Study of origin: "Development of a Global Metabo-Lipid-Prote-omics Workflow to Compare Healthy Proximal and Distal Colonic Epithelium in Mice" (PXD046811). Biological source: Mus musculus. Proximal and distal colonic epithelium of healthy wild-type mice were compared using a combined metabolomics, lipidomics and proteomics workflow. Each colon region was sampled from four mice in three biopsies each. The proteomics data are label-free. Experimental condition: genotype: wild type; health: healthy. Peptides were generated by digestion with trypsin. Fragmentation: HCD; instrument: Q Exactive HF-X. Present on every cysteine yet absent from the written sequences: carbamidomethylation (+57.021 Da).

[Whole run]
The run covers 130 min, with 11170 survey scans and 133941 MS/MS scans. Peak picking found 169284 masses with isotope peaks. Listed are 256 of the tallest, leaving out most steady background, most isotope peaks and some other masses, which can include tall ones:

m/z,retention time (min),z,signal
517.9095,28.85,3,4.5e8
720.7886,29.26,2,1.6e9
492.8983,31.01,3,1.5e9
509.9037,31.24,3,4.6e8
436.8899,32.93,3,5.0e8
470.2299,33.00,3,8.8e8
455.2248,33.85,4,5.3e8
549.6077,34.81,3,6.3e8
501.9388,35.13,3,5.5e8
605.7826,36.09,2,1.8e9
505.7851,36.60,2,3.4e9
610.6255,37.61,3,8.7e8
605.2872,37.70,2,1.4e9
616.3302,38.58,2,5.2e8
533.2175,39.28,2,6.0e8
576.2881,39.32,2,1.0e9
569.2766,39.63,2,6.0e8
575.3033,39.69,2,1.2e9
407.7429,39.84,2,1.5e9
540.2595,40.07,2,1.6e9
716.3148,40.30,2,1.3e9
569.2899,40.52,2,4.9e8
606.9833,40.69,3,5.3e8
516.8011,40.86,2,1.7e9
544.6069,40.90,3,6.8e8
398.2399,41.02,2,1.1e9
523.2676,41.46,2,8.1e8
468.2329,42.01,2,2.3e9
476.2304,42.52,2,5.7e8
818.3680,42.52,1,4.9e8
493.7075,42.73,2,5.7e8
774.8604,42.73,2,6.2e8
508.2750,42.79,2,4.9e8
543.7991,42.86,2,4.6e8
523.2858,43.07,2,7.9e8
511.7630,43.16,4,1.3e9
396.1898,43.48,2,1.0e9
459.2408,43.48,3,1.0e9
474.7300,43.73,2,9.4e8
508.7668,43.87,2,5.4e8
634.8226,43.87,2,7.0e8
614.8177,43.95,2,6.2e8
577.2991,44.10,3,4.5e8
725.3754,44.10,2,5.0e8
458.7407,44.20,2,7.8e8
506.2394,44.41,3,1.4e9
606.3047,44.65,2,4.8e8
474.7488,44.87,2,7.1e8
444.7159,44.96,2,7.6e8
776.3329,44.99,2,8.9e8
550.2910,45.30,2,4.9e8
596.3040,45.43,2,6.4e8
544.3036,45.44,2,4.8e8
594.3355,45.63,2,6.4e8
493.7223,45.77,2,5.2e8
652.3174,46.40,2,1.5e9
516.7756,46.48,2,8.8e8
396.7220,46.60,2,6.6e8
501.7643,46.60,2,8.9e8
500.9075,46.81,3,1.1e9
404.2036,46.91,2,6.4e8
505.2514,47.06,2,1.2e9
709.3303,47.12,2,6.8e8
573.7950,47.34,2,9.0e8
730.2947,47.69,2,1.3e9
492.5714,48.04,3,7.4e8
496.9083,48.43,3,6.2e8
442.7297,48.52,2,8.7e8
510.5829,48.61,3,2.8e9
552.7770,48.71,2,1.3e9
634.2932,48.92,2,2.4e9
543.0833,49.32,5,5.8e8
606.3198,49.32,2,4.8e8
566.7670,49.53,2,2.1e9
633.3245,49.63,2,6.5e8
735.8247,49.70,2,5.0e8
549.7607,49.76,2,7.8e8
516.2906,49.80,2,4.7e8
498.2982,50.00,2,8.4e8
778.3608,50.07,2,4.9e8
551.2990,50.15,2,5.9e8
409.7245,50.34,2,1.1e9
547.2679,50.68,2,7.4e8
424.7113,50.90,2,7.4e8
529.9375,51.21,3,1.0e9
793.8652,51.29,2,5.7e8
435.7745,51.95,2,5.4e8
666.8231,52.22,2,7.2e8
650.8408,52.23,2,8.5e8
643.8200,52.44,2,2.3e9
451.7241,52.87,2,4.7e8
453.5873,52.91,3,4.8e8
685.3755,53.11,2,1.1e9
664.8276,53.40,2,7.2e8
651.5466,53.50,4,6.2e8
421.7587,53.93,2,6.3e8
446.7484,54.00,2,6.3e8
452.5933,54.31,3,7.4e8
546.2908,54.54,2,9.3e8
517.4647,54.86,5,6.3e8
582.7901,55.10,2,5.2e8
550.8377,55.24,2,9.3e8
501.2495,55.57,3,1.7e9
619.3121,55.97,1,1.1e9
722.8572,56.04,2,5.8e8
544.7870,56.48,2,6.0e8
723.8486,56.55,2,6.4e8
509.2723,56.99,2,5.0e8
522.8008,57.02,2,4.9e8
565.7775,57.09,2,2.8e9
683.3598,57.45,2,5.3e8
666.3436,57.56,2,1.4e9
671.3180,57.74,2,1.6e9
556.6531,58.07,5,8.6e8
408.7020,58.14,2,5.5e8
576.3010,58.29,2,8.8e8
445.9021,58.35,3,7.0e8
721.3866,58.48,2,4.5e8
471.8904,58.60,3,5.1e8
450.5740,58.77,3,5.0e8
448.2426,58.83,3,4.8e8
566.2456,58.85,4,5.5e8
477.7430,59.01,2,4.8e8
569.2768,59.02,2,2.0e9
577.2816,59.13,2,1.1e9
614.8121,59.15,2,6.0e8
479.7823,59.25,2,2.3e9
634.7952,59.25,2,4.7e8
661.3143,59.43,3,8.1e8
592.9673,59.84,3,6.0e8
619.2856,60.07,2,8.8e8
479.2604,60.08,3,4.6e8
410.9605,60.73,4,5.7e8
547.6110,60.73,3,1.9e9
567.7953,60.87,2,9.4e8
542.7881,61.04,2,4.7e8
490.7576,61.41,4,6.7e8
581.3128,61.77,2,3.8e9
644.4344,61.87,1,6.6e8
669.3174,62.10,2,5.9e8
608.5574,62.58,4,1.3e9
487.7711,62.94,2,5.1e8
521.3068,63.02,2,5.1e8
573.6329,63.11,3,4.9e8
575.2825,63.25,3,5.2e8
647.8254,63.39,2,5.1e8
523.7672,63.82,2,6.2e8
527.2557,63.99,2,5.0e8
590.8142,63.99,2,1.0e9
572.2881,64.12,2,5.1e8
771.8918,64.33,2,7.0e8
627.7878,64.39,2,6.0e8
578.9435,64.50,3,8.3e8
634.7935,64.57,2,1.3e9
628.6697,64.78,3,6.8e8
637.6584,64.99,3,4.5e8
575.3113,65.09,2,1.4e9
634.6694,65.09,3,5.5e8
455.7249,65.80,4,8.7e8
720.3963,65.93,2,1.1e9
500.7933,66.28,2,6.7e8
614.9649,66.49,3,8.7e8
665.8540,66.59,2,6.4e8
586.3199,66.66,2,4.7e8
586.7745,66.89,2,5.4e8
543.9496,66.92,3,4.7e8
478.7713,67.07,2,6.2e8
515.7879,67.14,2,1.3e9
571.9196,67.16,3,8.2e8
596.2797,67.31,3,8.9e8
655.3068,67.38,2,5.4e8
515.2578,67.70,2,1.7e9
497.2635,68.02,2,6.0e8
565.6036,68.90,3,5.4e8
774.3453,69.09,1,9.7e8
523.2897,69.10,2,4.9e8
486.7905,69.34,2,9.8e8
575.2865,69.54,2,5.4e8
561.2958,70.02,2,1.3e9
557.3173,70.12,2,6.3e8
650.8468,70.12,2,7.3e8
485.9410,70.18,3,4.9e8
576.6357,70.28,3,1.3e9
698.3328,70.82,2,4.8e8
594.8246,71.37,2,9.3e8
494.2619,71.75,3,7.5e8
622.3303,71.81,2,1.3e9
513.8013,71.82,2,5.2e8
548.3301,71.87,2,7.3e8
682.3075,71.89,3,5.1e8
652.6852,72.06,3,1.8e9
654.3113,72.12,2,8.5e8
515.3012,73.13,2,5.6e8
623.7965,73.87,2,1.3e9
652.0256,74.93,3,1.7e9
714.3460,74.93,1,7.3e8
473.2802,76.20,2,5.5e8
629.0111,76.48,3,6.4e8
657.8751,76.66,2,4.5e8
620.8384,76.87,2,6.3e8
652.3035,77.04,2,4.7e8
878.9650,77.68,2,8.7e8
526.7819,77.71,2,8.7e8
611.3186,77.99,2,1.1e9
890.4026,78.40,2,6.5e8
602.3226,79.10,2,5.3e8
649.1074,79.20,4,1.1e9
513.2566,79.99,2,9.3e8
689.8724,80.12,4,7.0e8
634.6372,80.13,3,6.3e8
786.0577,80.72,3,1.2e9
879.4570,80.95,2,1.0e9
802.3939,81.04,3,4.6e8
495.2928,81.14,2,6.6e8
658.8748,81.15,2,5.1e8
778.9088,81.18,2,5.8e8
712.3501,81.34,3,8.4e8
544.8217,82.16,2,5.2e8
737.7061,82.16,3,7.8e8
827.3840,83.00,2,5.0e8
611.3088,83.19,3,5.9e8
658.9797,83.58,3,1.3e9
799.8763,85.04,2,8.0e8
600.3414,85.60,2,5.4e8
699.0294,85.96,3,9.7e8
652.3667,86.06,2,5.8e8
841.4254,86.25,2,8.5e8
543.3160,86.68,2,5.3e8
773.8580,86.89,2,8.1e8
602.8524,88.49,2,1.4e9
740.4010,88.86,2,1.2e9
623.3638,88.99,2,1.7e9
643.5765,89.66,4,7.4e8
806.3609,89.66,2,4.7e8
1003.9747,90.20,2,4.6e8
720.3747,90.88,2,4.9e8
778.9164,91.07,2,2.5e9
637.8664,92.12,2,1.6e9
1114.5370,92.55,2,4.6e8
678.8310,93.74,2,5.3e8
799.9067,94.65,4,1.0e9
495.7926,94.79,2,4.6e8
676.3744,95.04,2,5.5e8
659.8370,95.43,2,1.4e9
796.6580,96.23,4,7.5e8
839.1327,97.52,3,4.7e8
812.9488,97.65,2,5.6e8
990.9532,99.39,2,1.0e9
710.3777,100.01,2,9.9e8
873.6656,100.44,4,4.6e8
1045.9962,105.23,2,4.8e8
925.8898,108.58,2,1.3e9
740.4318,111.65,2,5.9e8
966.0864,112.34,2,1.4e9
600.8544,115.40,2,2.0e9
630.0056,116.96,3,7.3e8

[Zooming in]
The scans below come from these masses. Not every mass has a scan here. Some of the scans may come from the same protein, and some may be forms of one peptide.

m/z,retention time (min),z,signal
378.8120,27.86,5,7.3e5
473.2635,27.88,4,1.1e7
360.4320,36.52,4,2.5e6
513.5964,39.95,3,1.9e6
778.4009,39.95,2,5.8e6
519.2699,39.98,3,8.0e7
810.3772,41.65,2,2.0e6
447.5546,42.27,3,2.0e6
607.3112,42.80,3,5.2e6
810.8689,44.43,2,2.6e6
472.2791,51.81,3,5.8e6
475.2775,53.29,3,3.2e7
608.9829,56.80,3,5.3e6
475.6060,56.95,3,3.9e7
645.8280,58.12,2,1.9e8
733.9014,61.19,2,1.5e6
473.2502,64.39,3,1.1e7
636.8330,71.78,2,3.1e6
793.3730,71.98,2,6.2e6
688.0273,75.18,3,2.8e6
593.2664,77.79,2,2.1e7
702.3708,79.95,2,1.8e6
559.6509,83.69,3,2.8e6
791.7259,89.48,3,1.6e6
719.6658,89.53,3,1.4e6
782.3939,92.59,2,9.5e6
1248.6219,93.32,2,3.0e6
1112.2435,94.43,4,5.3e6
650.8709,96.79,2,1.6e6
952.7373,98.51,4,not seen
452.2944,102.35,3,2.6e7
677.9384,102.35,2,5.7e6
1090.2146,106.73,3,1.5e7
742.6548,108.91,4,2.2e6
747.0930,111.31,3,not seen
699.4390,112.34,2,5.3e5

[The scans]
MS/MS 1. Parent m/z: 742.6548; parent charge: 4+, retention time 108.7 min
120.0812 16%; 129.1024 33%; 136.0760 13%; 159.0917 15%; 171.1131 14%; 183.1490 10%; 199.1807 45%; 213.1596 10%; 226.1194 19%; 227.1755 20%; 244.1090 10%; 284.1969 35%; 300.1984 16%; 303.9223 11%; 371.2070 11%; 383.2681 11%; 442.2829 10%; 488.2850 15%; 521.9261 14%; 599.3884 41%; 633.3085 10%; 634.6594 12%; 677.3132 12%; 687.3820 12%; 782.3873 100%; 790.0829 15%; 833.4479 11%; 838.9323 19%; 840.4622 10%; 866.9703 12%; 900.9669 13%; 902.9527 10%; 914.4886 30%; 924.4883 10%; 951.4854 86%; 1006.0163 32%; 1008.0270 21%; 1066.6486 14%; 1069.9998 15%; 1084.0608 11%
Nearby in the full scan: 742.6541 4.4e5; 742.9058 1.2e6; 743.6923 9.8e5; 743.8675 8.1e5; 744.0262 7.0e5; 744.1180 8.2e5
Matched peaks:
782.3873	y13++
951.4854	y16++
199.1807	a2
284.1969	b3
914.4886	y23+++
1008.0270	y17++
227.1755	b2
226.1194	int. PQ
838.9323	y14++
120.0812	F immonium
159.0917	W immonium
171.1131	int. LG
521.9261	y13+++
1066.6486	b9
634.6594	y16+++
677.3132	y11++
833.4479	y21+++
371.2070	int. QNK
244.1090	int. GW
902.9527	y15++
633.3085	y5
What it could be:
  LLGWIQNKLPQLPITNFSRDWQSGR [very likely]

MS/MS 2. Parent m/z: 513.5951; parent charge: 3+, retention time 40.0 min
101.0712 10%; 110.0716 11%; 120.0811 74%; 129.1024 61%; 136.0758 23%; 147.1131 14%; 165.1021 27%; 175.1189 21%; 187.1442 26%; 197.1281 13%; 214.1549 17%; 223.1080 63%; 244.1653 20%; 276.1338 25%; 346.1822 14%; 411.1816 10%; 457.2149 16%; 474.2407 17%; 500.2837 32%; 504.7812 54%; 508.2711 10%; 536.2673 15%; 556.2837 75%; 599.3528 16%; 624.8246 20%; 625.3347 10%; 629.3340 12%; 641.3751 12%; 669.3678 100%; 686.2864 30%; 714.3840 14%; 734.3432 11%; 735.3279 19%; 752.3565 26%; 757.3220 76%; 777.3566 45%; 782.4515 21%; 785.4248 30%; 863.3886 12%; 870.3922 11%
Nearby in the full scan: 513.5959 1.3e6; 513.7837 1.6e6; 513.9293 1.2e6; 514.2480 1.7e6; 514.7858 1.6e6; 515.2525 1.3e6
Matched peaks:
669.3678	b6
757.3220	y7
556.2837	b5
686.2864	y6
175.1189	y1
782.4515	b7
474.2407	y4
457.2149	y4-NH3
346.1822	y3
641.3751	a6
101.0712	Q immonium
What it could be:
  NGRVEIIAN[Ammonia-loss]DQGNR [likely]

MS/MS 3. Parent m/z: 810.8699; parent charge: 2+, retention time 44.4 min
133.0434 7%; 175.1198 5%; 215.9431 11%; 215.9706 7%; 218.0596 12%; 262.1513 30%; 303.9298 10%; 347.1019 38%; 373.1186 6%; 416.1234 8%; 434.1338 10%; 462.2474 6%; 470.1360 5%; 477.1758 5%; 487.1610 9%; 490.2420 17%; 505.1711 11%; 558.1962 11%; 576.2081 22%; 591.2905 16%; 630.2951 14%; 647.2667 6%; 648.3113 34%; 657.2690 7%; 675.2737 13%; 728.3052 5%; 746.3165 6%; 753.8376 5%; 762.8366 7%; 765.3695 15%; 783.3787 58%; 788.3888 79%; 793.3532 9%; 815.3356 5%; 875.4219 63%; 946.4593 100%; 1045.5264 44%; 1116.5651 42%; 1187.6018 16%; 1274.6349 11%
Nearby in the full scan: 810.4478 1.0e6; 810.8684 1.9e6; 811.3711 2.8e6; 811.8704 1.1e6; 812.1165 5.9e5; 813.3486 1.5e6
Matched peaks:
946.4593	y10
788.3888	y8
875.4219	y9
1045.5264	y11
1116.5651	y12
347.1019	b3
262.1513	y2
576.2081	b6
1187.6018	y13
675.2737	b7
218.0596	b2
505.1711	b5
1274.6349	y14
558.1962	b6-H2O
434.1338	b4
487.1610	b5-H2O
416.1234	b4-H2O
133.0434	a1
657.2690	b7-H2O
746.3165	b8
175.1198	y1
815.3356	b9-H2O
728.3052	b8-H2O
477.1758	a5
What it could be:
  CGQ[Deamidated]SAAVASPGGSIDSR [near certain]

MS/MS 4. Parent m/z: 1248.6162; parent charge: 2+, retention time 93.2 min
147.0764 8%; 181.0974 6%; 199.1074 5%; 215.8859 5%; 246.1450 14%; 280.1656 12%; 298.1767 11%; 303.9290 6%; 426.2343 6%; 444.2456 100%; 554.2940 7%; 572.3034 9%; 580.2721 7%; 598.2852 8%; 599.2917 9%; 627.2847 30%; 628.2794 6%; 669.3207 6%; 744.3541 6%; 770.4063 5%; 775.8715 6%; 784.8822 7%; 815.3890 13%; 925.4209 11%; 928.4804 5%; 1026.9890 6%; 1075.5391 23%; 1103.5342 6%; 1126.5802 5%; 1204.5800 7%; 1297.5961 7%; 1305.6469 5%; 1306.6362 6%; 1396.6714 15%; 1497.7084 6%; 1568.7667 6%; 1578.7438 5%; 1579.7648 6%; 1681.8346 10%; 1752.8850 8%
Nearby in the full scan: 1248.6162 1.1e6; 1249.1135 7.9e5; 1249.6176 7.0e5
Matched peaks:
444.2456	y4
627.2847	b6
1075.5391	b21++
1396.6714	b13
246.1450	y2
815.3890	y8
280.1656	int. PTV-H2O
925.4209	b9
298.1767	int. PTV
1681.8346	b16
572.3034	y5
599.2917	a6
147.0764	y1
1752.8850	b17
1297.5961	b12
554.2940	y5-H2O
784.8822	b15++
669.3207	y6-H2O
1568.7667	b15
181.0974	int. PT-H2O
1026.9890	b20++
1497.7084	b14
744.3541	y7
775.8715	b15-H2O++
426.2343	y4-H2O
199.1074	int. PT
928.4804	y9
What it could be:
  FGGEHVPNSPFQVTALAGDQPTVQ [near certain]

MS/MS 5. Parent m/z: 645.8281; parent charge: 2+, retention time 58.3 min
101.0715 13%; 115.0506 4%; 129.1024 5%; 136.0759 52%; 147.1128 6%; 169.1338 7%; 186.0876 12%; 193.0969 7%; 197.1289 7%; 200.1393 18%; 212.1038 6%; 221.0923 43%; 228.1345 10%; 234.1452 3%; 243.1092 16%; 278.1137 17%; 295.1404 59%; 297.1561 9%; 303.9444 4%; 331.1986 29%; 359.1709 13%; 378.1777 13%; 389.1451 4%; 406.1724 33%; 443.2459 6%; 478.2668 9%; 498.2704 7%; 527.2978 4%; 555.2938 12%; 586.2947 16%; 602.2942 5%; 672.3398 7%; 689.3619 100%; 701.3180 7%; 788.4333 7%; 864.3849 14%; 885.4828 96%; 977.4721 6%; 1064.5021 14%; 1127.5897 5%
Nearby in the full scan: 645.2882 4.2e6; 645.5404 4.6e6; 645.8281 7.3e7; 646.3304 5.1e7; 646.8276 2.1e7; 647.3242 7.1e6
Matched peaks:
689.3619	y6
885.4828	y8
136.0759	Y immonium
221.0923	b2
406.1724	b4
331.1986	y3
278.1137	b3
243.1092	int. GGQ
101.0715	Q immonium
378.1777	a4
359.1709	int. PNF
555.2938	y11-H2O++
186.0876	int. GQ
478.2668	y4
197.1289	int. PV
193.0969	a2
788.4333	y7
169.1338	int. PV-CO
498.2704	y9-H2O++
672.3398	y6-NH3
443.2459	y8++
212.1038	int. PN
147.1128	y1
129.1024	y1-H2O
602.2942	b6
1127.5897	y11
389.1451	b4-NH3
115.0506	int. GG
234.1452	y2
What it could be:
  YGGQPVPNFPSK [near certain]

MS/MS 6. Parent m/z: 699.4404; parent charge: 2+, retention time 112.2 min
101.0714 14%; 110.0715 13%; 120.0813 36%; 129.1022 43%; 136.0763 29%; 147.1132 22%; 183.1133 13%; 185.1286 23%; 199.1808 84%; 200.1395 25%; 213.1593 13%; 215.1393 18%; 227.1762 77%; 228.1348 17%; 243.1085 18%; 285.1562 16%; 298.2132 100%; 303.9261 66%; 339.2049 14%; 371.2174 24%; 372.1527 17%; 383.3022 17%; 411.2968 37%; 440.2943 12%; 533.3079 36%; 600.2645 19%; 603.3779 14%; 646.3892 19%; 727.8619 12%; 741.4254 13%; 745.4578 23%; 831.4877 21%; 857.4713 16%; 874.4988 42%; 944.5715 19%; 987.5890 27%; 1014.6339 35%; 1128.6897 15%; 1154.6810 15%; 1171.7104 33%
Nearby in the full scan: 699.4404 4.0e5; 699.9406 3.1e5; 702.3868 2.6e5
Matched peaks:
298.2132	b3
199.1808	a2
227.1762	b2
129.1022	y1-H2O
874.4988	y7
411.2968	b4
533.3079	y4
1171.7104	y10
987.5890	y8
745.4578	y6
185.1286	int. IA
147.1132	y1
646.3892	y5
383.3022	a4
857.4713	y7-NH3
1154.6810	y10-NH3
101.0714	Q immonium
213.1593	int. VL
What it could be:
  LIALLEVLSQK[Carbamyl]K [very likely]

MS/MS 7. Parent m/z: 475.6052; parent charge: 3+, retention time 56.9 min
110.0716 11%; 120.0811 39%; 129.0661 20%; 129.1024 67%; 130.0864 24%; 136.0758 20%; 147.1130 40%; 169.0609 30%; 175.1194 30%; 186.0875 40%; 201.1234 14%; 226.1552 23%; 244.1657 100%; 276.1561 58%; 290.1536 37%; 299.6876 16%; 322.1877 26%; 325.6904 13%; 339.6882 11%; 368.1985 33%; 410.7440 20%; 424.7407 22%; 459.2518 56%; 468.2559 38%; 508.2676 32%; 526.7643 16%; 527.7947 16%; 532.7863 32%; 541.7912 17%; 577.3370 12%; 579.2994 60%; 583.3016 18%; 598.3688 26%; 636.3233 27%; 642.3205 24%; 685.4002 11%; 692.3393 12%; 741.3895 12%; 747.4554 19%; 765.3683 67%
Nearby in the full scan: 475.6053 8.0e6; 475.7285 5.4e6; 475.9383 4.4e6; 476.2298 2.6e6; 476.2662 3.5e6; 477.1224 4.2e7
Matched peaks:
244.1657	y2
129.1024	y1-H2O
579.2994	b5
459.2518	b9-H2O++
147.1130	y1
120.0811	F immonium
468.2559	b9++
290.1536	b5++
368.1985	b7++
532.7863	b10-H2O++
130.0864	y1-NH3
226.1552	y2-H2O
424.7407	b8++
541.7912	b10++
201.1234	int. IS
577.3370	y5
339.6882	b6++
110.0716	H immonium
What it could be:
  LRN[Deamidated]GHVGISFVPK [very likely]

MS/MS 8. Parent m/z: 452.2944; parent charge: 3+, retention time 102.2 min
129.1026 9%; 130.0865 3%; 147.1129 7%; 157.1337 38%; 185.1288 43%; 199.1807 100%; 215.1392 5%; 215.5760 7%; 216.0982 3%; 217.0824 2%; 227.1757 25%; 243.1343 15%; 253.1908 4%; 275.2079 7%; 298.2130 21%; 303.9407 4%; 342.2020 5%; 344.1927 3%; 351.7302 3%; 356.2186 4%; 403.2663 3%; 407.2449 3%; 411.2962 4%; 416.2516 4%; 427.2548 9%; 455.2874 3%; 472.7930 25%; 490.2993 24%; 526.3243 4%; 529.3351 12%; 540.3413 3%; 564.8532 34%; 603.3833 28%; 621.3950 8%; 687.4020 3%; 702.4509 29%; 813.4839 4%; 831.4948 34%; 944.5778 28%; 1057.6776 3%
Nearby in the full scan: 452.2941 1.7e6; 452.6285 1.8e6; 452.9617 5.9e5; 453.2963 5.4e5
Compared with scan 6, this peptide measures about 43.00 Da lighter. Recurring here: scan 6's b2, b3, b4 and y1. Shifted by that mass: scan 6's y4 to 490.2993, y5 to 603.3833, y6 to 702.4509, y7 to 831.4948, y8 to 944.5778.
Matched peaks:
199.1807	a2
185.1288	int. IA
157.1337	int. IA-CO
831.4948	y7
564.8532	y10++
702.4509	y6
603.3833	y5
944.5778	y8
227.1757	b2
472.7930	y8++
490.2993	y4
298.2130	b3
243.1343	int. LE
529.3351	y9++
427.2548	int. ALLE
129.1026	y1-H2O
621.3950	y11++
147.1129	y1
275.2079	y2
342.2020	int. LEV
215.1392	int. LE-CO
411.2962	b4
813.4839	y7-H2O
356.2186	int. LLE
416.2516	y7++
407.2449	y7-H2O++
130.0865	y1-NH3
403.2663	y3
344.1927	int. SQK
455.2874	int. LLEV
216.0982	int. SQ
351.7302	y6++
What it could be:
  LIALLEVLSQKK [near certain]

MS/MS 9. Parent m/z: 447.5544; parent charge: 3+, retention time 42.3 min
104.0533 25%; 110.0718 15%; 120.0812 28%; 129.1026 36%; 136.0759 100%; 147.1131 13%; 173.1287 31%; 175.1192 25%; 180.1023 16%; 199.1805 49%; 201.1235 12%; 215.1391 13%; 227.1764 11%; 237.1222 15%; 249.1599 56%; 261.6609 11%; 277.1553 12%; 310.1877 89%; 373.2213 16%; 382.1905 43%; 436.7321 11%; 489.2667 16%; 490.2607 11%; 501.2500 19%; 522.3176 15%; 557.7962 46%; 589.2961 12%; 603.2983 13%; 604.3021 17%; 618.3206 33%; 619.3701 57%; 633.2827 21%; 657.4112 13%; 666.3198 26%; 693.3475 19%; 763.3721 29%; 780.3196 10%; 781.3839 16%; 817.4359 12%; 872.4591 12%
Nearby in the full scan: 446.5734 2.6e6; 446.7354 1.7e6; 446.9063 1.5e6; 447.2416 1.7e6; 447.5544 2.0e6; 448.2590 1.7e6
Matched peaks:
136.0759	Y immonium
129.1026	y1-H2O
657.4112	y6
147.1131	y1
817.4359	y7
589.2961	y10++
What it could be:
  YSCLCSAVRPK [very likely]

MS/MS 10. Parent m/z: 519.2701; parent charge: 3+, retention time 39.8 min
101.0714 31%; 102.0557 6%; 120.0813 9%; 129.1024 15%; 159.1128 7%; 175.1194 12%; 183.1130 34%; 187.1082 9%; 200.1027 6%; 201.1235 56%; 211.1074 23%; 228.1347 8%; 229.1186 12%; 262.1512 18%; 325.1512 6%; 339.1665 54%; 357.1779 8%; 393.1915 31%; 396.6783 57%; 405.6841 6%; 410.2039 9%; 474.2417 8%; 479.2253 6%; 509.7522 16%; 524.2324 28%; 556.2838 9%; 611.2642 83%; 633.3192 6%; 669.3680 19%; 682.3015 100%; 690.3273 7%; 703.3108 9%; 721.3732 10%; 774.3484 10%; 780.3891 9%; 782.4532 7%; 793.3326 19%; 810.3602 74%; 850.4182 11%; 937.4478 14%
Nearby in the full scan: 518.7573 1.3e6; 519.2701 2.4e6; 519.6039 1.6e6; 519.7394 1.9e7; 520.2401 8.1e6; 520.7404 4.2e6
Matched peaks:
101.0714	Q immonium
669.3680	b6
175.1194	y1
721.3732	y13++
774.3484	y7
703.3108	y6
556.2838	b5
474.2417	y4
782.4532	b7
102.0557	E immonium
What it could be:
  NGRVEIIANDQGNR [very likely]
Apparently also in the isolation window: EVQASMMSR (2+, m/z 519.74): b2 229.1186, y2 262.1512, b3 357.1779, y3 393.1915, y4 524.2324, y5 611.2642, y6 682.3015, y7 810.3602

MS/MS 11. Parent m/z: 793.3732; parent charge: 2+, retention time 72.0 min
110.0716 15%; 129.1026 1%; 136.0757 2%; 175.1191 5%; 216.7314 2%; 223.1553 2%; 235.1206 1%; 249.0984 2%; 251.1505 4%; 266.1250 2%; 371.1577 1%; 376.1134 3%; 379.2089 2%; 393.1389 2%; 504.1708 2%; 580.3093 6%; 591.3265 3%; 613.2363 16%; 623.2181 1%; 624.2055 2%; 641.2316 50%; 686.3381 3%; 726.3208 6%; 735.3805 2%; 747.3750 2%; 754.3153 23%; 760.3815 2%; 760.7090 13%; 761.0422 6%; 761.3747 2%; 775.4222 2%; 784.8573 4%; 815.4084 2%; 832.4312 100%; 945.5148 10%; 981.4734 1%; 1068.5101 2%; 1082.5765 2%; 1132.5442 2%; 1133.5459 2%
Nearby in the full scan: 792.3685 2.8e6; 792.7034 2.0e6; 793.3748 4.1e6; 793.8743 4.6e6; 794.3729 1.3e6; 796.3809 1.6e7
Matched peaks:
832.4312	y8
641.2316	b5
754.3153	b6
613.2363	a5
110.0716	H immonium
945.5148	y9
726.3208	a6
175.1191	y1
784.8573	precursor-NH3++
251.1505	int. HI
376.1134	b3-NH3
591.3265	y5
735.3805	y7
223.1553	int. HI-CO
1082.5765	y10
504.1708	b4
815.4084	y8-NH3
393.1389	b3
249.0984	int. Q[Ammonia-loss]H
136.0757	Y immonium
624.2055	b5-NH3
623.2181	b5-H2O
What it could be:
  YNDQ[Ammonia-loss]HIPGSPFTAR [toss-up]
  YN[Ammonia-loss]DQHIPGSPFTAR [long shot]
The peaks do not settle the modification site.

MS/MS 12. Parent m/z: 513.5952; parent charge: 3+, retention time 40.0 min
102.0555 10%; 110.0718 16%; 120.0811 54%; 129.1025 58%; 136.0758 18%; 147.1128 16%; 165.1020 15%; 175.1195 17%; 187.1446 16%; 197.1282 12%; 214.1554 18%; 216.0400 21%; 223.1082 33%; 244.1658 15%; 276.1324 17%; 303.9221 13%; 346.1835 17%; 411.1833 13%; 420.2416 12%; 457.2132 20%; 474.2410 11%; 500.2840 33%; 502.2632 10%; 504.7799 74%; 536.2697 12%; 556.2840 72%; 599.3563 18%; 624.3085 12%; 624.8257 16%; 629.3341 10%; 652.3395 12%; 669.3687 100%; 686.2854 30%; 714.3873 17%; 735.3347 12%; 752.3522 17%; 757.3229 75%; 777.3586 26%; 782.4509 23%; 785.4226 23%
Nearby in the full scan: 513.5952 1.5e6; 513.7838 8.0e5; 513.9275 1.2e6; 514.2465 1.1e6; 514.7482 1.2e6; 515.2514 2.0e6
Against scan 10, the neutral mass is about 17.02 Da lighter. The peaks in common include scan 10's b5, b6, b7, y1 and y4. Moved by the same mass: that scan's y6 to 686.2854, y7 to 757.3229.
Matched peaks:
669.3687	b6
757.3229	y7
556.2840	b5
686.2854	y6
782.4509	b7
457.2132	y4-NH3
175.1195	y1
346.1835	y3
652.3395	b6-NH3
474.2410	y4
102.0555	E immonium
What it could be:
  NGRVEIIAN[Ammonia-loss]DQGNR [likely]

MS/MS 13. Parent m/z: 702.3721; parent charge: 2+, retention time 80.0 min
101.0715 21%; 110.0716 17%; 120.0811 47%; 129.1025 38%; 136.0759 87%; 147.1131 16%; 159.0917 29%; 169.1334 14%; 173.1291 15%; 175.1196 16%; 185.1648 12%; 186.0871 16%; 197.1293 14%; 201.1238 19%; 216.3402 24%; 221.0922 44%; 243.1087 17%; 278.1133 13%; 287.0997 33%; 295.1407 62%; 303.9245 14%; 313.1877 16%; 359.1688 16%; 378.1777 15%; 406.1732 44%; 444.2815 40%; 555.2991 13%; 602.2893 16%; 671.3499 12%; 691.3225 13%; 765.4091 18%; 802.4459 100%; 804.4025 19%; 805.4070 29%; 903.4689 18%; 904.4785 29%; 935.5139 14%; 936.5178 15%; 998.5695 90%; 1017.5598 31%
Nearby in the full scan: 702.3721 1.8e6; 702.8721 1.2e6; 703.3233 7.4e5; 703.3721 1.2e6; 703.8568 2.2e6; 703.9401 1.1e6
Compared with scan 5, this peptide measures about 113.09 Da heavier. Shared peaks include scan 5's b2, b3, b4 and b6. Moved by the same mass: scan 5's y3 to 444.2815 (y4 here), y6 to 802.4459 (y7 here), y8 to 998.5695 (y9 here).
Matched peaks:
802.4459	y7
998.5695	y9
136.0759	Y immonium
120.0811	F immonium
221.0922	b2
406.1732	b4
444.2815	y4
101.0715	Q immonium
243.1087	int. GGQ
359.1688	int. PNF
602.2893	b6
186.0871	int. GQ
313.1877	int. PSK
378.1777	a4
169.1334	int. PV-CO
197.1293	int. PV
278.1133	b3
555.2991	y10-NH3++
671.3499	int. PNFPSK
What it could be:
  YGGQPVPNFPSKL [likely]

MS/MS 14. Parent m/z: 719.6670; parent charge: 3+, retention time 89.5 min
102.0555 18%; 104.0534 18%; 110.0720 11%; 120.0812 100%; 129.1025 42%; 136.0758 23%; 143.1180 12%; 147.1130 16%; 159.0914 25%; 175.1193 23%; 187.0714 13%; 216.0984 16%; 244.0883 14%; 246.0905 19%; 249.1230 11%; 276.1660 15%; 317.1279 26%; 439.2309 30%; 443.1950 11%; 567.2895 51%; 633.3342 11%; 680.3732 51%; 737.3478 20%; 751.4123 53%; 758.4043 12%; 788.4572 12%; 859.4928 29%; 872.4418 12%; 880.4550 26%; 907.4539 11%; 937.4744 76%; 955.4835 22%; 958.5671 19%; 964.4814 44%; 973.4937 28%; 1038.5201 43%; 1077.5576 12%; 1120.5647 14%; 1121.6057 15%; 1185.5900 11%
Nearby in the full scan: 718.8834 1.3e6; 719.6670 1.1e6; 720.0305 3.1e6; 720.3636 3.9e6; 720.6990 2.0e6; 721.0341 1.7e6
Matched peaks:
120.0812	F immonium
964.4814	y9
129.1025	y1-H2O
159.0914	W immonium
737.3478	y6
104.0534	M immonium
102.0555	E immonium
147.1130	y1
216.0984	a2
1077.5576	y10
907.4539	y8
What it could be:
  NEEDEGKMFIGGLSWDTTK [very likely]
Apparently also in the isolation window: KLQWMAGGTFTGEALQYTR (3+, m/z 720.03): y1 175.1193, y2 276.1660, y3 439.2309, y4 567.2895, y5 680.3732, y6 751.4123, b6 758.4043, b8 872.4418, y7 880.4550, y8 937.4744, b9 973.4937, y9 1038.5201, b10 1120.5647, y10 1185.5900

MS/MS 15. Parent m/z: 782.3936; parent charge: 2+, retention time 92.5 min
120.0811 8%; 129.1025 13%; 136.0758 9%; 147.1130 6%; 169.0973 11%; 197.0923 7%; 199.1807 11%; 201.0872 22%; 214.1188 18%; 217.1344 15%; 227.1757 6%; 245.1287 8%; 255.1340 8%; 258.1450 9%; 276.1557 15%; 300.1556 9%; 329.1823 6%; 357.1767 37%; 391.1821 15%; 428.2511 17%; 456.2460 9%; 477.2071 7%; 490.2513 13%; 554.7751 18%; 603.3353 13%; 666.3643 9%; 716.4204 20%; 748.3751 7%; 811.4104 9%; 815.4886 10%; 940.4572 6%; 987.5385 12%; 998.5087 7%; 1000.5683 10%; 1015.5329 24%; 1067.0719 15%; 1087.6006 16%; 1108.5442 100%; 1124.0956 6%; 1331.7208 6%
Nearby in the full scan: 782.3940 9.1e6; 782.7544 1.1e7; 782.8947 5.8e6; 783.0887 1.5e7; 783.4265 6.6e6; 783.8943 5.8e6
Matched peaks:
1108.5442	y9
357.1767	b4
201.0872	b2
554.7751	y9++
428.2511	a5
300.1556	b3
456.2460	b5
811.4104	y6
120.0811	F immonium
477.2071	y3-NH3
329.1823	a4
940.4572	y7
What it could be:
  AEVGVPAEFGIW[Dioxidation]TR [long shot]

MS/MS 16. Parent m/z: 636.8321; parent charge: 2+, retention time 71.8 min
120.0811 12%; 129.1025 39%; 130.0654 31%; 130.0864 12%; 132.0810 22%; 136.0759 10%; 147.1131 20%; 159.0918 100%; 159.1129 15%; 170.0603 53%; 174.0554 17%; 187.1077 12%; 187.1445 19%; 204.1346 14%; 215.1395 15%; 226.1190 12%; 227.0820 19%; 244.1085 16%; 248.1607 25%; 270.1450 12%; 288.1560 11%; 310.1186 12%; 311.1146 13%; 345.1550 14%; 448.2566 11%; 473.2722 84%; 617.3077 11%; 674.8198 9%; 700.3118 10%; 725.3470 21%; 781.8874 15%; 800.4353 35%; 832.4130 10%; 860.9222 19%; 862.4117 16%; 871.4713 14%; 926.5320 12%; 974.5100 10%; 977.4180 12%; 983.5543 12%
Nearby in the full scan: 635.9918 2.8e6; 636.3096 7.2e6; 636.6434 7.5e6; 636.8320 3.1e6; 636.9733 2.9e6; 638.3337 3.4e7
Matched peaks:
159.0918	W immonium
129.1025	y1-H2O
147.1131	y1
204.1346	y2
983.5543	y11
187.1077	y2-NH3
130.0864	y1-NH3
926.5320	y10
What it could be:
  AW[Dioxidation]GPGLEGGIVGK [toss-up]

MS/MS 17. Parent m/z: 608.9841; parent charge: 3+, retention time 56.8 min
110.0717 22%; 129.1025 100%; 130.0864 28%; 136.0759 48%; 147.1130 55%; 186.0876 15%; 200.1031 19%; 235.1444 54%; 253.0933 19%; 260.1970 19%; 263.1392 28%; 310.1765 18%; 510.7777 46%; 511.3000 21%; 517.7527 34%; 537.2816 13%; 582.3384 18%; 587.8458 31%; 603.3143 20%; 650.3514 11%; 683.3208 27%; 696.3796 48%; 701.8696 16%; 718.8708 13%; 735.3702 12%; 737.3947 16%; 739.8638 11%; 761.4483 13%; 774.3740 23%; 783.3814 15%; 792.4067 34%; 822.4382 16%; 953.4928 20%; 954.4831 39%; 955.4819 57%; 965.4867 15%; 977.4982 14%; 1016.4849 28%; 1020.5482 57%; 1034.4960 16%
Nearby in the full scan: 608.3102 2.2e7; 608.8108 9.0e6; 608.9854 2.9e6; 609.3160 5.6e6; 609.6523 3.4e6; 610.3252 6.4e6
Matched peaks:
129.1025	y1-H2O
147.1130	y1
696.3796	b7
1016.4849	y9
130.0864	y1-NH3
683.3208	b13++
774.3740	b15-H2O++
110.0717	H immonium
511.3000	b5
603.3143	precursor-NH3+++
260.1970	y2
582.3384	b6
783.3814	b15++
537.2816	b11-NH3++
735.3702	y6
739.8638	b14++
What it could be:
  RAPSVANIGSHCDLSLK [near certain]

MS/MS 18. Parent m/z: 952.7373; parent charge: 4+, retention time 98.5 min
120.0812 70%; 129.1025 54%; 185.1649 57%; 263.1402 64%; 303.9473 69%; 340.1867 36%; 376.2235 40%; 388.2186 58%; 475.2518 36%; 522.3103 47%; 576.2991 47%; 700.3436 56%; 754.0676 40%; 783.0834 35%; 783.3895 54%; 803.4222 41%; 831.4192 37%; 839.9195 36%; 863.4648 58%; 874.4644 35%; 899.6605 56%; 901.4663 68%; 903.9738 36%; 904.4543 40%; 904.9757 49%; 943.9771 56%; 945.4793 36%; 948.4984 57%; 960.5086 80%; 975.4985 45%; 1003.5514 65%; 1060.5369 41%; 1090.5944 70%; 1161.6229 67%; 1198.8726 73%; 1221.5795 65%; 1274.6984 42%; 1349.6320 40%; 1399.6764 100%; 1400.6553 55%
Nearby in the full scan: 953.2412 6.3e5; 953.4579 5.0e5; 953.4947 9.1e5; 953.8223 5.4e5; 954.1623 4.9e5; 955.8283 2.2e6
Matched peaks:
960.5086	b18++
901.4663	b25+++
1221.5795	y12
388.2186	y4
948.4984	precursor-NH3++++
783.3895	b15++
129.1025	y1-H2O
576.2991	y6
975.4985	y10
803.4222	y8
1349.6320	y13
831.4192	b16-NH3++
839.9195	b16++
903.9738	b17++
475.2518	y5
340.1867	int. IPE
874.4644	y9
What it could be:
  RAPSVANIGSHCDLSLKIPEISIQDMTAQVTSPSGK [very likely]

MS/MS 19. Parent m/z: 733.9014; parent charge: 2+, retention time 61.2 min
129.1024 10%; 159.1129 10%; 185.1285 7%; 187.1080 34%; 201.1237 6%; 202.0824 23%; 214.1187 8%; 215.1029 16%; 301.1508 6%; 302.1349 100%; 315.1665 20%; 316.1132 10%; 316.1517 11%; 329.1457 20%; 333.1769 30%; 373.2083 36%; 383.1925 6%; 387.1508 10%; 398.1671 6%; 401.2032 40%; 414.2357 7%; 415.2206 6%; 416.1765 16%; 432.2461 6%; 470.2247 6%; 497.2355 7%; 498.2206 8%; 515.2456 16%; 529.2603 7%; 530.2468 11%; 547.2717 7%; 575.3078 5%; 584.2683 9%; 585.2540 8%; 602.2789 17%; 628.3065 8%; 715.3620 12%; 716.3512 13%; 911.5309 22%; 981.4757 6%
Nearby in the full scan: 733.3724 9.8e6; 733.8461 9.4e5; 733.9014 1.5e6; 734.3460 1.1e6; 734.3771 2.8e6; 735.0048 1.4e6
Matched peaks:
911.5309	y8
185.1285	b2
What it could be:
  ALAGDQPTVQTPLR [toss-up]

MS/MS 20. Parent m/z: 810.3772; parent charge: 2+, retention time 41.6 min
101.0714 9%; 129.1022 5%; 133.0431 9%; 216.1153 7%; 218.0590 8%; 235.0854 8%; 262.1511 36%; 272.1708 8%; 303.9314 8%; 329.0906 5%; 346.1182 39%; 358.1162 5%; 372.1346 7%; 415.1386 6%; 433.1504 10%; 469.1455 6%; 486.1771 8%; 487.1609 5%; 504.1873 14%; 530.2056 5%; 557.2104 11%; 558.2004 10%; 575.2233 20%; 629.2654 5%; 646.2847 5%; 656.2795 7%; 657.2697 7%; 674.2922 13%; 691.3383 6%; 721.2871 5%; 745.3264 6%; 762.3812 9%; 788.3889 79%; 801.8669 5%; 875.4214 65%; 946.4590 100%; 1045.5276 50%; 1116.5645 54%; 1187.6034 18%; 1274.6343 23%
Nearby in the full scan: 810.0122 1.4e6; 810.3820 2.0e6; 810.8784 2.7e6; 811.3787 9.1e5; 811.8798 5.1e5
Against scan 3, this peptide measures about 0.99 Da lighter. The peaks in common include scan 3's y2, y8, y9, y10, y11, y12, y13 and y14. Shifted by that mass: scan 3's b3 to 346.1182, b4 to 433.1504, b5 to 504.1873, b6 to 575.2233, b7 to 674.2922.
Matched peaks:
946.4590	y10
788.3889	y8
875.4214	y9
1116.5645	y12
1045.5276	y11
346.1182	b3
262.1511	y2
1274.6343	y14
575.2233	b6
1187.6034	y13
504.1873	b5
674.2922	b7
557.2104	b6-H2O
558.2004	b6-NH3
433.1504	b4
101.0714	Q immonium
133.0431	a1
486.1771	b5-H2O
218.0590	b2
657.2697	b7-NH3
656.2795	b7-H2O
745.3264	b8
691.3383	y7
415.1386	b4-H2O
487.1609	b5-NH3
329.0906	b3-NH3
801.8669	precursor-NH3++
What it could be:
  CGQSAAVASPGGSIDSR [near certain]

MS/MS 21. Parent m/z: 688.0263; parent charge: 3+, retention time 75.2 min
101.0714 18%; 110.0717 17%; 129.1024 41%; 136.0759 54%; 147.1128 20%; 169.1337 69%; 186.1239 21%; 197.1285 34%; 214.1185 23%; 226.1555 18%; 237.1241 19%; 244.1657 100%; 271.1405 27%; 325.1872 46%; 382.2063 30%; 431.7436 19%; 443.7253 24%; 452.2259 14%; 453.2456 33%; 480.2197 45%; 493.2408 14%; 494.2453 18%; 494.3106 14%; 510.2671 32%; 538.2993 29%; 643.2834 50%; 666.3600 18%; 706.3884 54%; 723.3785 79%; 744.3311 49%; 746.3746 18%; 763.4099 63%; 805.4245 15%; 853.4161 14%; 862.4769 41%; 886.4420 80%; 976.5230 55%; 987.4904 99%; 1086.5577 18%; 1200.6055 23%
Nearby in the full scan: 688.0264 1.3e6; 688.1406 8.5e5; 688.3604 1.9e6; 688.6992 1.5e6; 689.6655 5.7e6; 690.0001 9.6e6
Matched peaks:
244.1657	y2
987.4904	y9
886.4420	y8
723.3785	y7
169.1337	a2
763.4099	b8
976.5230	b10
136.0759	Y immonium
706.3884	b7
325.1872	b3
862.4769	b9
129.1024	y1-H2O
197.1285	b2
453.2456	b4
510.2671	b5
382.2063	int. QGPV
271.1405	int. GVN
443.7253	y8++
214.1185	int. VN
1200.6055	y11
186.1239	int. VN-CO
147.1128	y1
101.0714	Q immonium
494.2453	y9++
1086.5577	y10
666.3600	y6
226.1555	y2-H2O
110.0717	H immonium
805.4245	y16++
853.4161	b17++
494.3106	y4
493.2408	b5-NH3
What it could be:
  PVQQGPVGVNVTYGGDHIPK [near certain]

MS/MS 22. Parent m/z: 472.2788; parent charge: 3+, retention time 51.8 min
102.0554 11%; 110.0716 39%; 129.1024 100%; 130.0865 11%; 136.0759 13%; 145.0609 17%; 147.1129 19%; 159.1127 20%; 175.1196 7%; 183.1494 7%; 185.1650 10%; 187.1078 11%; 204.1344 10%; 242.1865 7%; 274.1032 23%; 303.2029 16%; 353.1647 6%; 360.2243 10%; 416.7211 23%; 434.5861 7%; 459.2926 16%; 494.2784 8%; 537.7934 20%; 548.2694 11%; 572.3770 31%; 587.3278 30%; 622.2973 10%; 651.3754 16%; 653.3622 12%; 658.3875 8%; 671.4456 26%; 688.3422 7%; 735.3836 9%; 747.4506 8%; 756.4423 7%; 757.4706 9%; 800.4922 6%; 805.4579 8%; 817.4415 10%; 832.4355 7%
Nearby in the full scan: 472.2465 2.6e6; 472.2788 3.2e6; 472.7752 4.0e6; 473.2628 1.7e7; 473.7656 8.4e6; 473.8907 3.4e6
Matched peaks:
129.1024	y1-H2O
587.3278	y12++
537.7934	y11++
147.1129	y1
651.3754	y13++
303.2029	y3
130.0865	y1-NH3
187.1078	y2-NH3
817.4415	y8
204.1344	y2
494.2784	y10++
434.5861	y13+++
242.1865	b2
What it could be:
  IKVSGLGDKVDVGK [near certain]
Apparently also in the isolation window: SGEVLVNVK (2+, m/z 472.77): b2 145.0609, b3 274.1032, y3 360.2243, y4 459.2926, y5 572.3770, y6 671.4456, y7 800.4922

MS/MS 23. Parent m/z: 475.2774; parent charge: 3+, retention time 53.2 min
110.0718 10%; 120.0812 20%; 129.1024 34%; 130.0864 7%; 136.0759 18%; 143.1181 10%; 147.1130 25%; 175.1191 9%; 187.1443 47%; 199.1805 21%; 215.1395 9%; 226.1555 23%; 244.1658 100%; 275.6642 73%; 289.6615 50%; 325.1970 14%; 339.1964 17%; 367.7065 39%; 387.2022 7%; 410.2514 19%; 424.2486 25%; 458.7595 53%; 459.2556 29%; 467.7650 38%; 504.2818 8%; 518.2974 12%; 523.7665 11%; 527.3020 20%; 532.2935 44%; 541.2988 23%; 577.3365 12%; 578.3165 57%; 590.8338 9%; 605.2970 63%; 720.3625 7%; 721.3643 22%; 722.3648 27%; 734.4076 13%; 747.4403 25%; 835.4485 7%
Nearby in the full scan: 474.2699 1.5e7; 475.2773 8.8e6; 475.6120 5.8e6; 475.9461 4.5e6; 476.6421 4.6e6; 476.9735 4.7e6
Compared with scan 7, the neutral mass is about 0.98 Da lighter. The peaks in common include that scan's y1, y2 and y5. Shifted by that mass, divided by the ion's charge: scan 7's b5 to 578.3165, b5++ to 289.6615, b6++ to 339.1964, b7++ to 367.7065, b8++ to 424.2486.
Matched peaks:
244.1658	y2
578.3165	b5
458.7595	b9-H2O++
289.6615	b5++
532.2935	b10-H2O++
367.7065	b7++
467.7650	b9++
129.1024	y1-H2O
459.2556	b9-NH3++
424.2486	b8++
747.4403	y7
147.1130	y1
541.2988	b10++
226.1555	y2-H2O
120.0812	F immonium
339.1964	b6++
734.4076	b7
577.3365	y5
110.0718	H immonium
590.8338	b11++
130.0864	y1-NH3
What it could be:
  LRNGHVGISFVPK [near certain]

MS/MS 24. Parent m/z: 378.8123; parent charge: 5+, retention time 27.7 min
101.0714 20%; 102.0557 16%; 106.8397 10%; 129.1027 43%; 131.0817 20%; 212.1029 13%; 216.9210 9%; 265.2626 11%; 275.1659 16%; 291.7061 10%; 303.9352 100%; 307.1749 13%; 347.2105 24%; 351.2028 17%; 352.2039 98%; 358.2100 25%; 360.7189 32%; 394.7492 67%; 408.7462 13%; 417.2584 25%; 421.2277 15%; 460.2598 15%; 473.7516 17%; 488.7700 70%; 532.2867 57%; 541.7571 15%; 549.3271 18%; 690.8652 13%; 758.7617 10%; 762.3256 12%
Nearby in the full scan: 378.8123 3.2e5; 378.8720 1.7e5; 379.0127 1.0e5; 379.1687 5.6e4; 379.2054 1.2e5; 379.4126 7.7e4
Matched peaks:
352.2039	b7++
129.1027	y1-H2O
358.2100	y3
101.0714	Q immonium
131.0817	y2++
549.3271	b5
473.7516	y9++
351.2028	y6++
275.1659	b5++
421.2277	y8-H2O++
408.7462	b8++
690.8652	y14-H2O++
212.1029	int. GPG
What it could be:
  VRVHGPGIQSGTTNKPNK [very likely]

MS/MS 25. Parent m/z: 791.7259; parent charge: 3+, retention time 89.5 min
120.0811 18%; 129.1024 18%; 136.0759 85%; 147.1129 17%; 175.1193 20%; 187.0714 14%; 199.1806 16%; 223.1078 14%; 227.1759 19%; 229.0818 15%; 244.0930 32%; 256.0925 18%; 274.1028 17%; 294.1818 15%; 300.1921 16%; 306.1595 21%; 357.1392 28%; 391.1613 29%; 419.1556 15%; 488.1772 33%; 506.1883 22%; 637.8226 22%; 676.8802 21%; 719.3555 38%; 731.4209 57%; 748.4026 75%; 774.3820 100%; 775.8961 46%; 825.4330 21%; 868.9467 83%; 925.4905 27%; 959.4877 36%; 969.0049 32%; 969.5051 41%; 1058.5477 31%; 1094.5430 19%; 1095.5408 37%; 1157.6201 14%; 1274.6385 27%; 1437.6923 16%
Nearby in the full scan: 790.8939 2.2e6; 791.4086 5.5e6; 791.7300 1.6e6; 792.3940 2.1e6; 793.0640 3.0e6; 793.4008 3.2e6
Matched peaks:
136.0759	Y immonium
868.9467	y15++
731.4209	y6
775.8961	y13++
969.5051	y17++ iso1
719.3555	y12++
969.0049	y17++
1274.6385	y11
925.4905	y16++
506.1883	b5-H2O
637.8226	y11++
825.4330	y14++
256.0925	b3-H2O
129.1024	y1-H2O
120.0811	F immonium
274.1028	b3
147.1129	y1
300.1921	int. ISV
1437.6923	y12
294.1818	y2
419.1556	b4-H2O
187.0714	b2
What it could be:
  EGSYSISVLYGEEEVPRSPFK [near certain]

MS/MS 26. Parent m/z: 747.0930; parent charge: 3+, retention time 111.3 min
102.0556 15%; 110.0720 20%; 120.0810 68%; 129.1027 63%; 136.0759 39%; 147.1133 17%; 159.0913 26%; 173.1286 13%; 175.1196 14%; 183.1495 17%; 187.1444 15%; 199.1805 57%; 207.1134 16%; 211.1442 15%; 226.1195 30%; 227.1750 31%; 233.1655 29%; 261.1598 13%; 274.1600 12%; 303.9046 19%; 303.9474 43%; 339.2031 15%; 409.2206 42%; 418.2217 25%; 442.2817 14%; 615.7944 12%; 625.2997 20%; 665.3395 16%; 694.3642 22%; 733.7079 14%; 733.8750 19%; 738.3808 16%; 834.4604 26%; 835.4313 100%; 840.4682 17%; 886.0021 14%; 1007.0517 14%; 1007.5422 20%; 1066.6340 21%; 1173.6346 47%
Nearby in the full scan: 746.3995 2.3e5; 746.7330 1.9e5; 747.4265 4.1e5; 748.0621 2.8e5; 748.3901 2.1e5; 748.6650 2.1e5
Relative to scan 1, this peptide measures about 728.33 Da lighter. Shared peaks include scan 1's b2 and b9. Moved by the same mass, divided by the ion's charge: that scan's y13++ to 418.2217 (y7++ here).
Matched peaks:
835.4313	y7
120.0810	F immonium
199.1805	a2
1173.6346	y10
409.2206	y3
227.1750	b2
226.1195	int. PQ
159.0913	W immonium
418.2217	y7++
1066.6340	b9
625.2997	y5
183.1495	int. LP-CO
738.3808	y6
211.1442	int. LP
339.2031	int. LPQ
1007.0517	y17++
175.1196	y1
What it could be:
  LLGWIQNKLPQLPITN[Deamidated]FSR [very likely]

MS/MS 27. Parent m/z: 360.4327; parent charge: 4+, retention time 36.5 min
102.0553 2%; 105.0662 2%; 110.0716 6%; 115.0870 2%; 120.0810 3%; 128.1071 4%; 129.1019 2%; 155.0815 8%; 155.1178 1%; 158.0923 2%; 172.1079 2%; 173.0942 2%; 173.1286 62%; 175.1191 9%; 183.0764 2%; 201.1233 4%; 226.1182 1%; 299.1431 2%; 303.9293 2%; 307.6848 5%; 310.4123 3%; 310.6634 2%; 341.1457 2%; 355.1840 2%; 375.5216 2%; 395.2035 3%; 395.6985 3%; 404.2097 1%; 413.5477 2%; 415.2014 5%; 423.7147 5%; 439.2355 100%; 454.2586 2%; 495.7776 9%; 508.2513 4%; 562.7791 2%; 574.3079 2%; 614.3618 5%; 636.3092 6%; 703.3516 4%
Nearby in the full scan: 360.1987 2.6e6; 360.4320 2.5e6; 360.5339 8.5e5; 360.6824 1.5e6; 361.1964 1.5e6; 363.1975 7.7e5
Matched peaks:
110.0716	H immonium
307.6848	y5++
614.3618	y5
120.0810	F immonium
310.4123	y10++++
413.5477	y10+++
562.7791	y9-NH3++
129.1019	y1-H2O
183.0764	b2-H2O
102.0553	a1
173.0942	a2
310.6634	y10++++ iso1
What it could be:
  EAPQDFHPDRVK [toss-up]

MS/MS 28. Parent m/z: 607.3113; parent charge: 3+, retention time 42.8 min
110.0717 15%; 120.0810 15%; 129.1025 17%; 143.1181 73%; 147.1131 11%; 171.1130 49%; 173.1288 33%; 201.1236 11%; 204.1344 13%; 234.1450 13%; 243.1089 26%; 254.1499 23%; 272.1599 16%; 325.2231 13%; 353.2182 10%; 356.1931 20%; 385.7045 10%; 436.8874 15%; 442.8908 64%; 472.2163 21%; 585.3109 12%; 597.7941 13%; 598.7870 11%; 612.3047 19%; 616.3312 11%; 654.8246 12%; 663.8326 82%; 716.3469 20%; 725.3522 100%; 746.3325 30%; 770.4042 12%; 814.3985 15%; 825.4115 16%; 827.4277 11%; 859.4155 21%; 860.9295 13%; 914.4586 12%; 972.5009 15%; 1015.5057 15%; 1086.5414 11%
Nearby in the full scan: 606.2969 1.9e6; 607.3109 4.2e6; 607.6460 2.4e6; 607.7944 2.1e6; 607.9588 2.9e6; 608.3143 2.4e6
Matched peaks:
725.3522	y15++
143.1181	a2
171.1130	b2
173.1288	int. TV-CO
254.1499	b3-H2O
716.3469	y15-H2O++
612.3047	y13++
129.1025	y1-H2O
825.4115	y17++
272.1599	b3
1015.5057	y11
110.0717	H immonium
860.9295	y18++
234.1450	y2
914.4586	y10
770.4042	y8
827.4277	y9
147.1131	y1
201.1236	int. TV
1086.5414	y12
616.3312	y6
385.7045	y8++
353.2182	b4-H2O
What it could be:
  VATVPQ[Deamidated]HATSGPGPADVSK [very likely]

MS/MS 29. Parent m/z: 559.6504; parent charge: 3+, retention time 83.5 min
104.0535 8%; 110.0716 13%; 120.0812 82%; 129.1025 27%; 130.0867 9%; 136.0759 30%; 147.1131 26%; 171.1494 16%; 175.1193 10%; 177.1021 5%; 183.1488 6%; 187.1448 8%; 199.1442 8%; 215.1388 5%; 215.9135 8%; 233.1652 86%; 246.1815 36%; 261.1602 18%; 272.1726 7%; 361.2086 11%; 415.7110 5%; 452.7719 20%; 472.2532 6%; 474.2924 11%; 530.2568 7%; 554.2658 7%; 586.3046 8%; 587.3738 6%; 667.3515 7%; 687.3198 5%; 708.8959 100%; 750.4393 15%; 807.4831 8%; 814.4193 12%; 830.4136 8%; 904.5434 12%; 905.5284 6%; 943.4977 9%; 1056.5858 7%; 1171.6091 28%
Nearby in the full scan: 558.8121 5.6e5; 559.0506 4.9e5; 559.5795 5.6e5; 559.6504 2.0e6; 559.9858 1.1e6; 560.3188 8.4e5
Matched peaks:
708.8959	y12++
233.1652	a2
120.0812	F immonium
246.1815	y2
136.0759	Y immonium
129.1025	y1-H2O
147.1131	y1
261.1602	b2
750.4393	y6
814.4193	b7
361.2086	y3
474.2924	y4
130.0867	y1-NH3
667.3515	int. PRENGI
554.2658	int. PRENG
587.3738	y5
What it could be:
  FIPRENGIYLIDVK [near certain]

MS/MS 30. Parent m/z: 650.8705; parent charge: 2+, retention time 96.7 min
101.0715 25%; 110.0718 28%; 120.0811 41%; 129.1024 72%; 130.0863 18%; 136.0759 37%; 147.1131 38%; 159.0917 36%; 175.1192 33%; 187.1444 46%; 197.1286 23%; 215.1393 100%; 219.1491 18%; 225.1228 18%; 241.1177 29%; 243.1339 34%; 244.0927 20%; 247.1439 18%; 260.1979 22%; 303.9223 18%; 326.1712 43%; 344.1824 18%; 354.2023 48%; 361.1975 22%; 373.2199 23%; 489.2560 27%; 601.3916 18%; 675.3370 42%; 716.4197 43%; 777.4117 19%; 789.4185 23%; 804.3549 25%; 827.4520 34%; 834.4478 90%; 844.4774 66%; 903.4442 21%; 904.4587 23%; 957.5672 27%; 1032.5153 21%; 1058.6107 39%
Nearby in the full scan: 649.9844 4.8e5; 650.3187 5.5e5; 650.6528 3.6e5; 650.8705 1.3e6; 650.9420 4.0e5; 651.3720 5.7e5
Matched peaks:
215.1393	a2
129.1024	y1-H2O
844.4774	y7
716.4197	y6
326.1712	b3-H2O
1058.6107	y9
147.1131	y1
243.1339	b2
827.4520	y7-NH3
957.5672	y8
101.0715	Q immonium
260.1979	y2
130.0863	y1-NH3
601.3916	y5
344.1824	b3
225.1228	b2-H2O
What it could be:
  ELTLQDVELLK [near certain]

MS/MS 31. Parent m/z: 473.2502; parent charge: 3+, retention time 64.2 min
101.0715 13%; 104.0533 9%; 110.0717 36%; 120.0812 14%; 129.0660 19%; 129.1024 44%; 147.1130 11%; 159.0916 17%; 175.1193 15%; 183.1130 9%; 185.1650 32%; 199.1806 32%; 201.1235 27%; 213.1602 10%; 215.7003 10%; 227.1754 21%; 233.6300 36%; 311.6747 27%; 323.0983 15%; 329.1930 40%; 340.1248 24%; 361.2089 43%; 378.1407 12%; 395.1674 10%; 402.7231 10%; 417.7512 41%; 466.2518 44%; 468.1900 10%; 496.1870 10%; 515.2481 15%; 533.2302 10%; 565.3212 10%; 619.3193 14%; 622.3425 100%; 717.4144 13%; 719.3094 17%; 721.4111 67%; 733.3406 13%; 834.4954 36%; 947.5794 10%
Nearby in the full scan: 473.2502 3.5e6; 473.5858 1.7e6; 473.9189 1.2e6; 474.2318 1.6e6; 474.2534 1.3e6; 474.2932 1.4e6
Matched peaks:
622.3425	y6
721.4111	y7
466.2518	y4
361.2089	y7++
417.7512	y8++
329.1930	y3
834.4954	y8
233.6300	y4++
110.0717	H immonium
185.1650	int. LV-CO
199.1806	int. LL-CO
311.6747	y6++
340.1248	b4
227.1754	int. LL
129.0660	b2
175.1193	y1
323.0983	b4-NH3
101.0715	a2
213.1602	int. LV
565.3212	y5
947.5794	y9
104.0533	M immonium
What it could be:
  AGNN[Ammonia-loss]MLLVGVHGPR [long shot]
  AGN[Ammonia-loss]NMLLVGVHGPR [long shot]
The peaks do not settle the modification site.

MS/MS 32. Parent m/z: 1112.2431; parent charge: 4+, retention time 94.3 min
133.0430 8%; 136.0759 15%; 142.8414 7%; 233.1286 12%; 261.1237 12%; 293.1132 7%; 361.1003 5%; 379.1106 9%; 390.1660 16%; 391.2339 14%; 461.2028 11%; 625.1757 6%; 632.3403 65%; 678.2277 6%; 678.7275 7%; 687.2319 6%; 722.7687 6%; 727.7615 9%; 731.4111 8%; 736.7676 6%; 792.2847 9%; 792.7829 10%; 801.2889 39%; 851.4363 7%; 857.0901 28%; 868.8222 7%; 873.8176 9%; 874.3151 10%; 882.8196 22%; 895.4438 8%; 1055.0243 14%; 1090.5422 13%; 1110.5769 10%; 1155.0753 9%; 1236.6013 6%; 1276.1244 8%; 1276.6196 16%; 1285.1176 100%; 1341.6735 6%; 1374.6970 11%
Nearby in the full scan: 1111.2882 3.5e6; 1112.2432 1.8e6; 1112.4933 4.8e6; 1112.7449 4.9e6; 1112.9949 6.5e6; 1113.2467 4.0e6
Matched peaks:
1285.1176	y24++
632.3403	y6
801.2889	b14++
857.0901	y24+++
882.8196	b15++
1276.6196	y24-NH3++
390.1660	int. PYE
136.0759	Y immonium
1055.0243	y20++
391.2339	y3
1090.5422	y21++
261.1237	int. PY
233.1286	int. PY-CO
1374.6970	y13
461.2028	int. PYEA
1110.5769	y11
874.3151	b15-NH3++
792.7829	b14-NH3++
727.7615	b13-H2O++
1155.0753	y22++
792.2847	b14-H2O++
873.8176	b15-H2O++
379.1106	b3
133.0430	C(cam) immonium
1276.1244	y24-H2O++
731.4111	y7
293.1132	int. EY
678.7275	b12-NH3++
687.2319	b12++
678.2277	b12-H2O++
625.1757	b5
736.7676	b13++
1341.6735	y25++
1236.6013	y23++
361.1003	b3-H2O
What it could be:
  MSCMDNKDGSCSVEYIPYEAGTYSLNVTYGGHQVPGSPFK [very likely]

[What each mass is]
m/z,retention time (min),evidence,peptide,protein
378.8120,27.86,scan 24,VRVHGPGIQSGTTNKPNK,Flna
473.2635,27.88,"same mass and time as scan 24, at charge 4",VRVHGPGIQSGTTNKPNK,Flna
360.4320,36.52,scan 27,EAPQDFHPDRVK (uncertain),"Flna, if the peptide is right"
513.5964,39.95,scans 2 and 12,NGRVEIIAN[Ammonia-loss]DQGNR (uncertain),"Hspa5, if the peptide is right"
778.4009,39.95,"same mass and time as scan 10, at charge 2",NGRVEIIANDQGNR,Hspa5
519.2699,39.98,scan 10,NGRVEIIANDQGNR,Hspa5
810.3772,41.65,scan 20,CGQSAAVASPGGSIDSR,Flna
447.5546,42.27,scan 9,YSCLCSAVRPK,Trim32
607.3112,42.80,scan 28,VATVPQ[Deamidated]HATSGPGPADVSK,Flna
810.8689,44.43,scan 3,CGQ[Deamidated]SAAVASPGGSIDSR,Flna
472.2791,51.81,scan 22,IKVSGLGDKVDVGK,Flna
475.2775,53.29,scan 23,LRNGHVGISFVPK,Flna
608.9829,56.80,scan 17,RAPSVANIGSHCDLSLK,Flna
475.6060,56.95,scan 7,LRN[Deamidated]GHVGISFVPK,Flna
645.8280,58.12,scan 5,YGGQPVPNFPSK,Flna
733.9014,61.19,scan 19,ALAGDQPTVQTPLR (uncertain),"Flna, if the peptide is right"
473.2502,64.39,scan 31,AGNN[Ammonia-loss]MLLVGVHGPR (only a guess),"Flna, if the peptide is right"
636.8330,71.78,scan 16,AW[Dioxidation]GPGLEGGIVGK (only a guess),"Flna, if the peptide is right"
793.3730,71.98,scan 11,YNDQ[Ammonia-loss]HIPGSPFTAR (uncertain),"Flna, if the peptide is right"
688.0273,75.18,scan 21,PVQQGPVGVNVTYGGDHIPK,Flna
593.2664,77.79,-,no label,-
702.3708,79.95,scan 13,YGGQPVPNFPSKL (uncertain),"Flna, if the peptide is right"
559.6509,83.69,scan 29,FIPRENGIYLIDVK,Flna
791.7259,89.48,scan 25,EGSYSISVLYGEEEVPRSPFK,Flna
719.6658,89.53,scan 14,NEEDEGKMFIGGLSWDTTK,a variant or close relative of Hnrnpd
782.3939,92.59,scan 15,AEVGVPAEFGIW[Dioxidation]TR (only a guess),"Flna, if the peptide is right"
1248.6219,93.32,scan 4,FGGEHVPNSPFQVTALAGDQPTVQ,Flna
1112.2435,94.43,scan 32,MSCMDNKDGSCSVEYIPYEAGTYSLNVTYGGHQVPGSPFK,Flna
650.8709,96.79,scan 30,ELTLQDVELLK,Trim32
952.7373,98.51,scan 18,RAPSVANIGSHCDLSLKIPEISIQDMTAQVTSPSGK,Flna
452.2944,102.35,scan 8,LIALLEVLSQKK,Flna
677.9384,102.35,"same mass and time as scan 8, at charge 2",LIALLEVLSQKK,Flna
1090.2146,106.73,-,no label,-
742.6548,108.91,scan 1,LLGWIQNKLPQLPITNFSRDWQSGR,Flna
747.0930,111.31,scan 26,LLGWIQNKLPQLPITN[Deamidated]FSR,Flna
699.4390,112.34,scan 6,LIALLEVLSQK[Carbamyl]K,Flna

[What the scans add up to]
- Scans 1, 3, 4, 5, 6, 7, 8, 17, 18, 20, 21, 22, 23, 24, 25, 26, 28, 29 and 32: 16 peptides of Filamin-A (Flna, Q8BTM8). These scans cover residues 8-24, 77-88, 172-196, 939-958, 974-987, 1235-1246, 1358-1375, 1400-1439, 1516-1536, 1726-1749, 2002-2014, 2149-2184, 2392-2405 and 2541-2559 of its 2647 residues. Scans 11, 13, 15, 16, 19, 27 and 31 may belong here too.
- Scans 9 and 30: 2 peptides of E3 ubiquitin-protein ligase TRIM32 (Trim32, Q8CH72). These scans cover residues 273-283 and 509-519 of its 655 residues.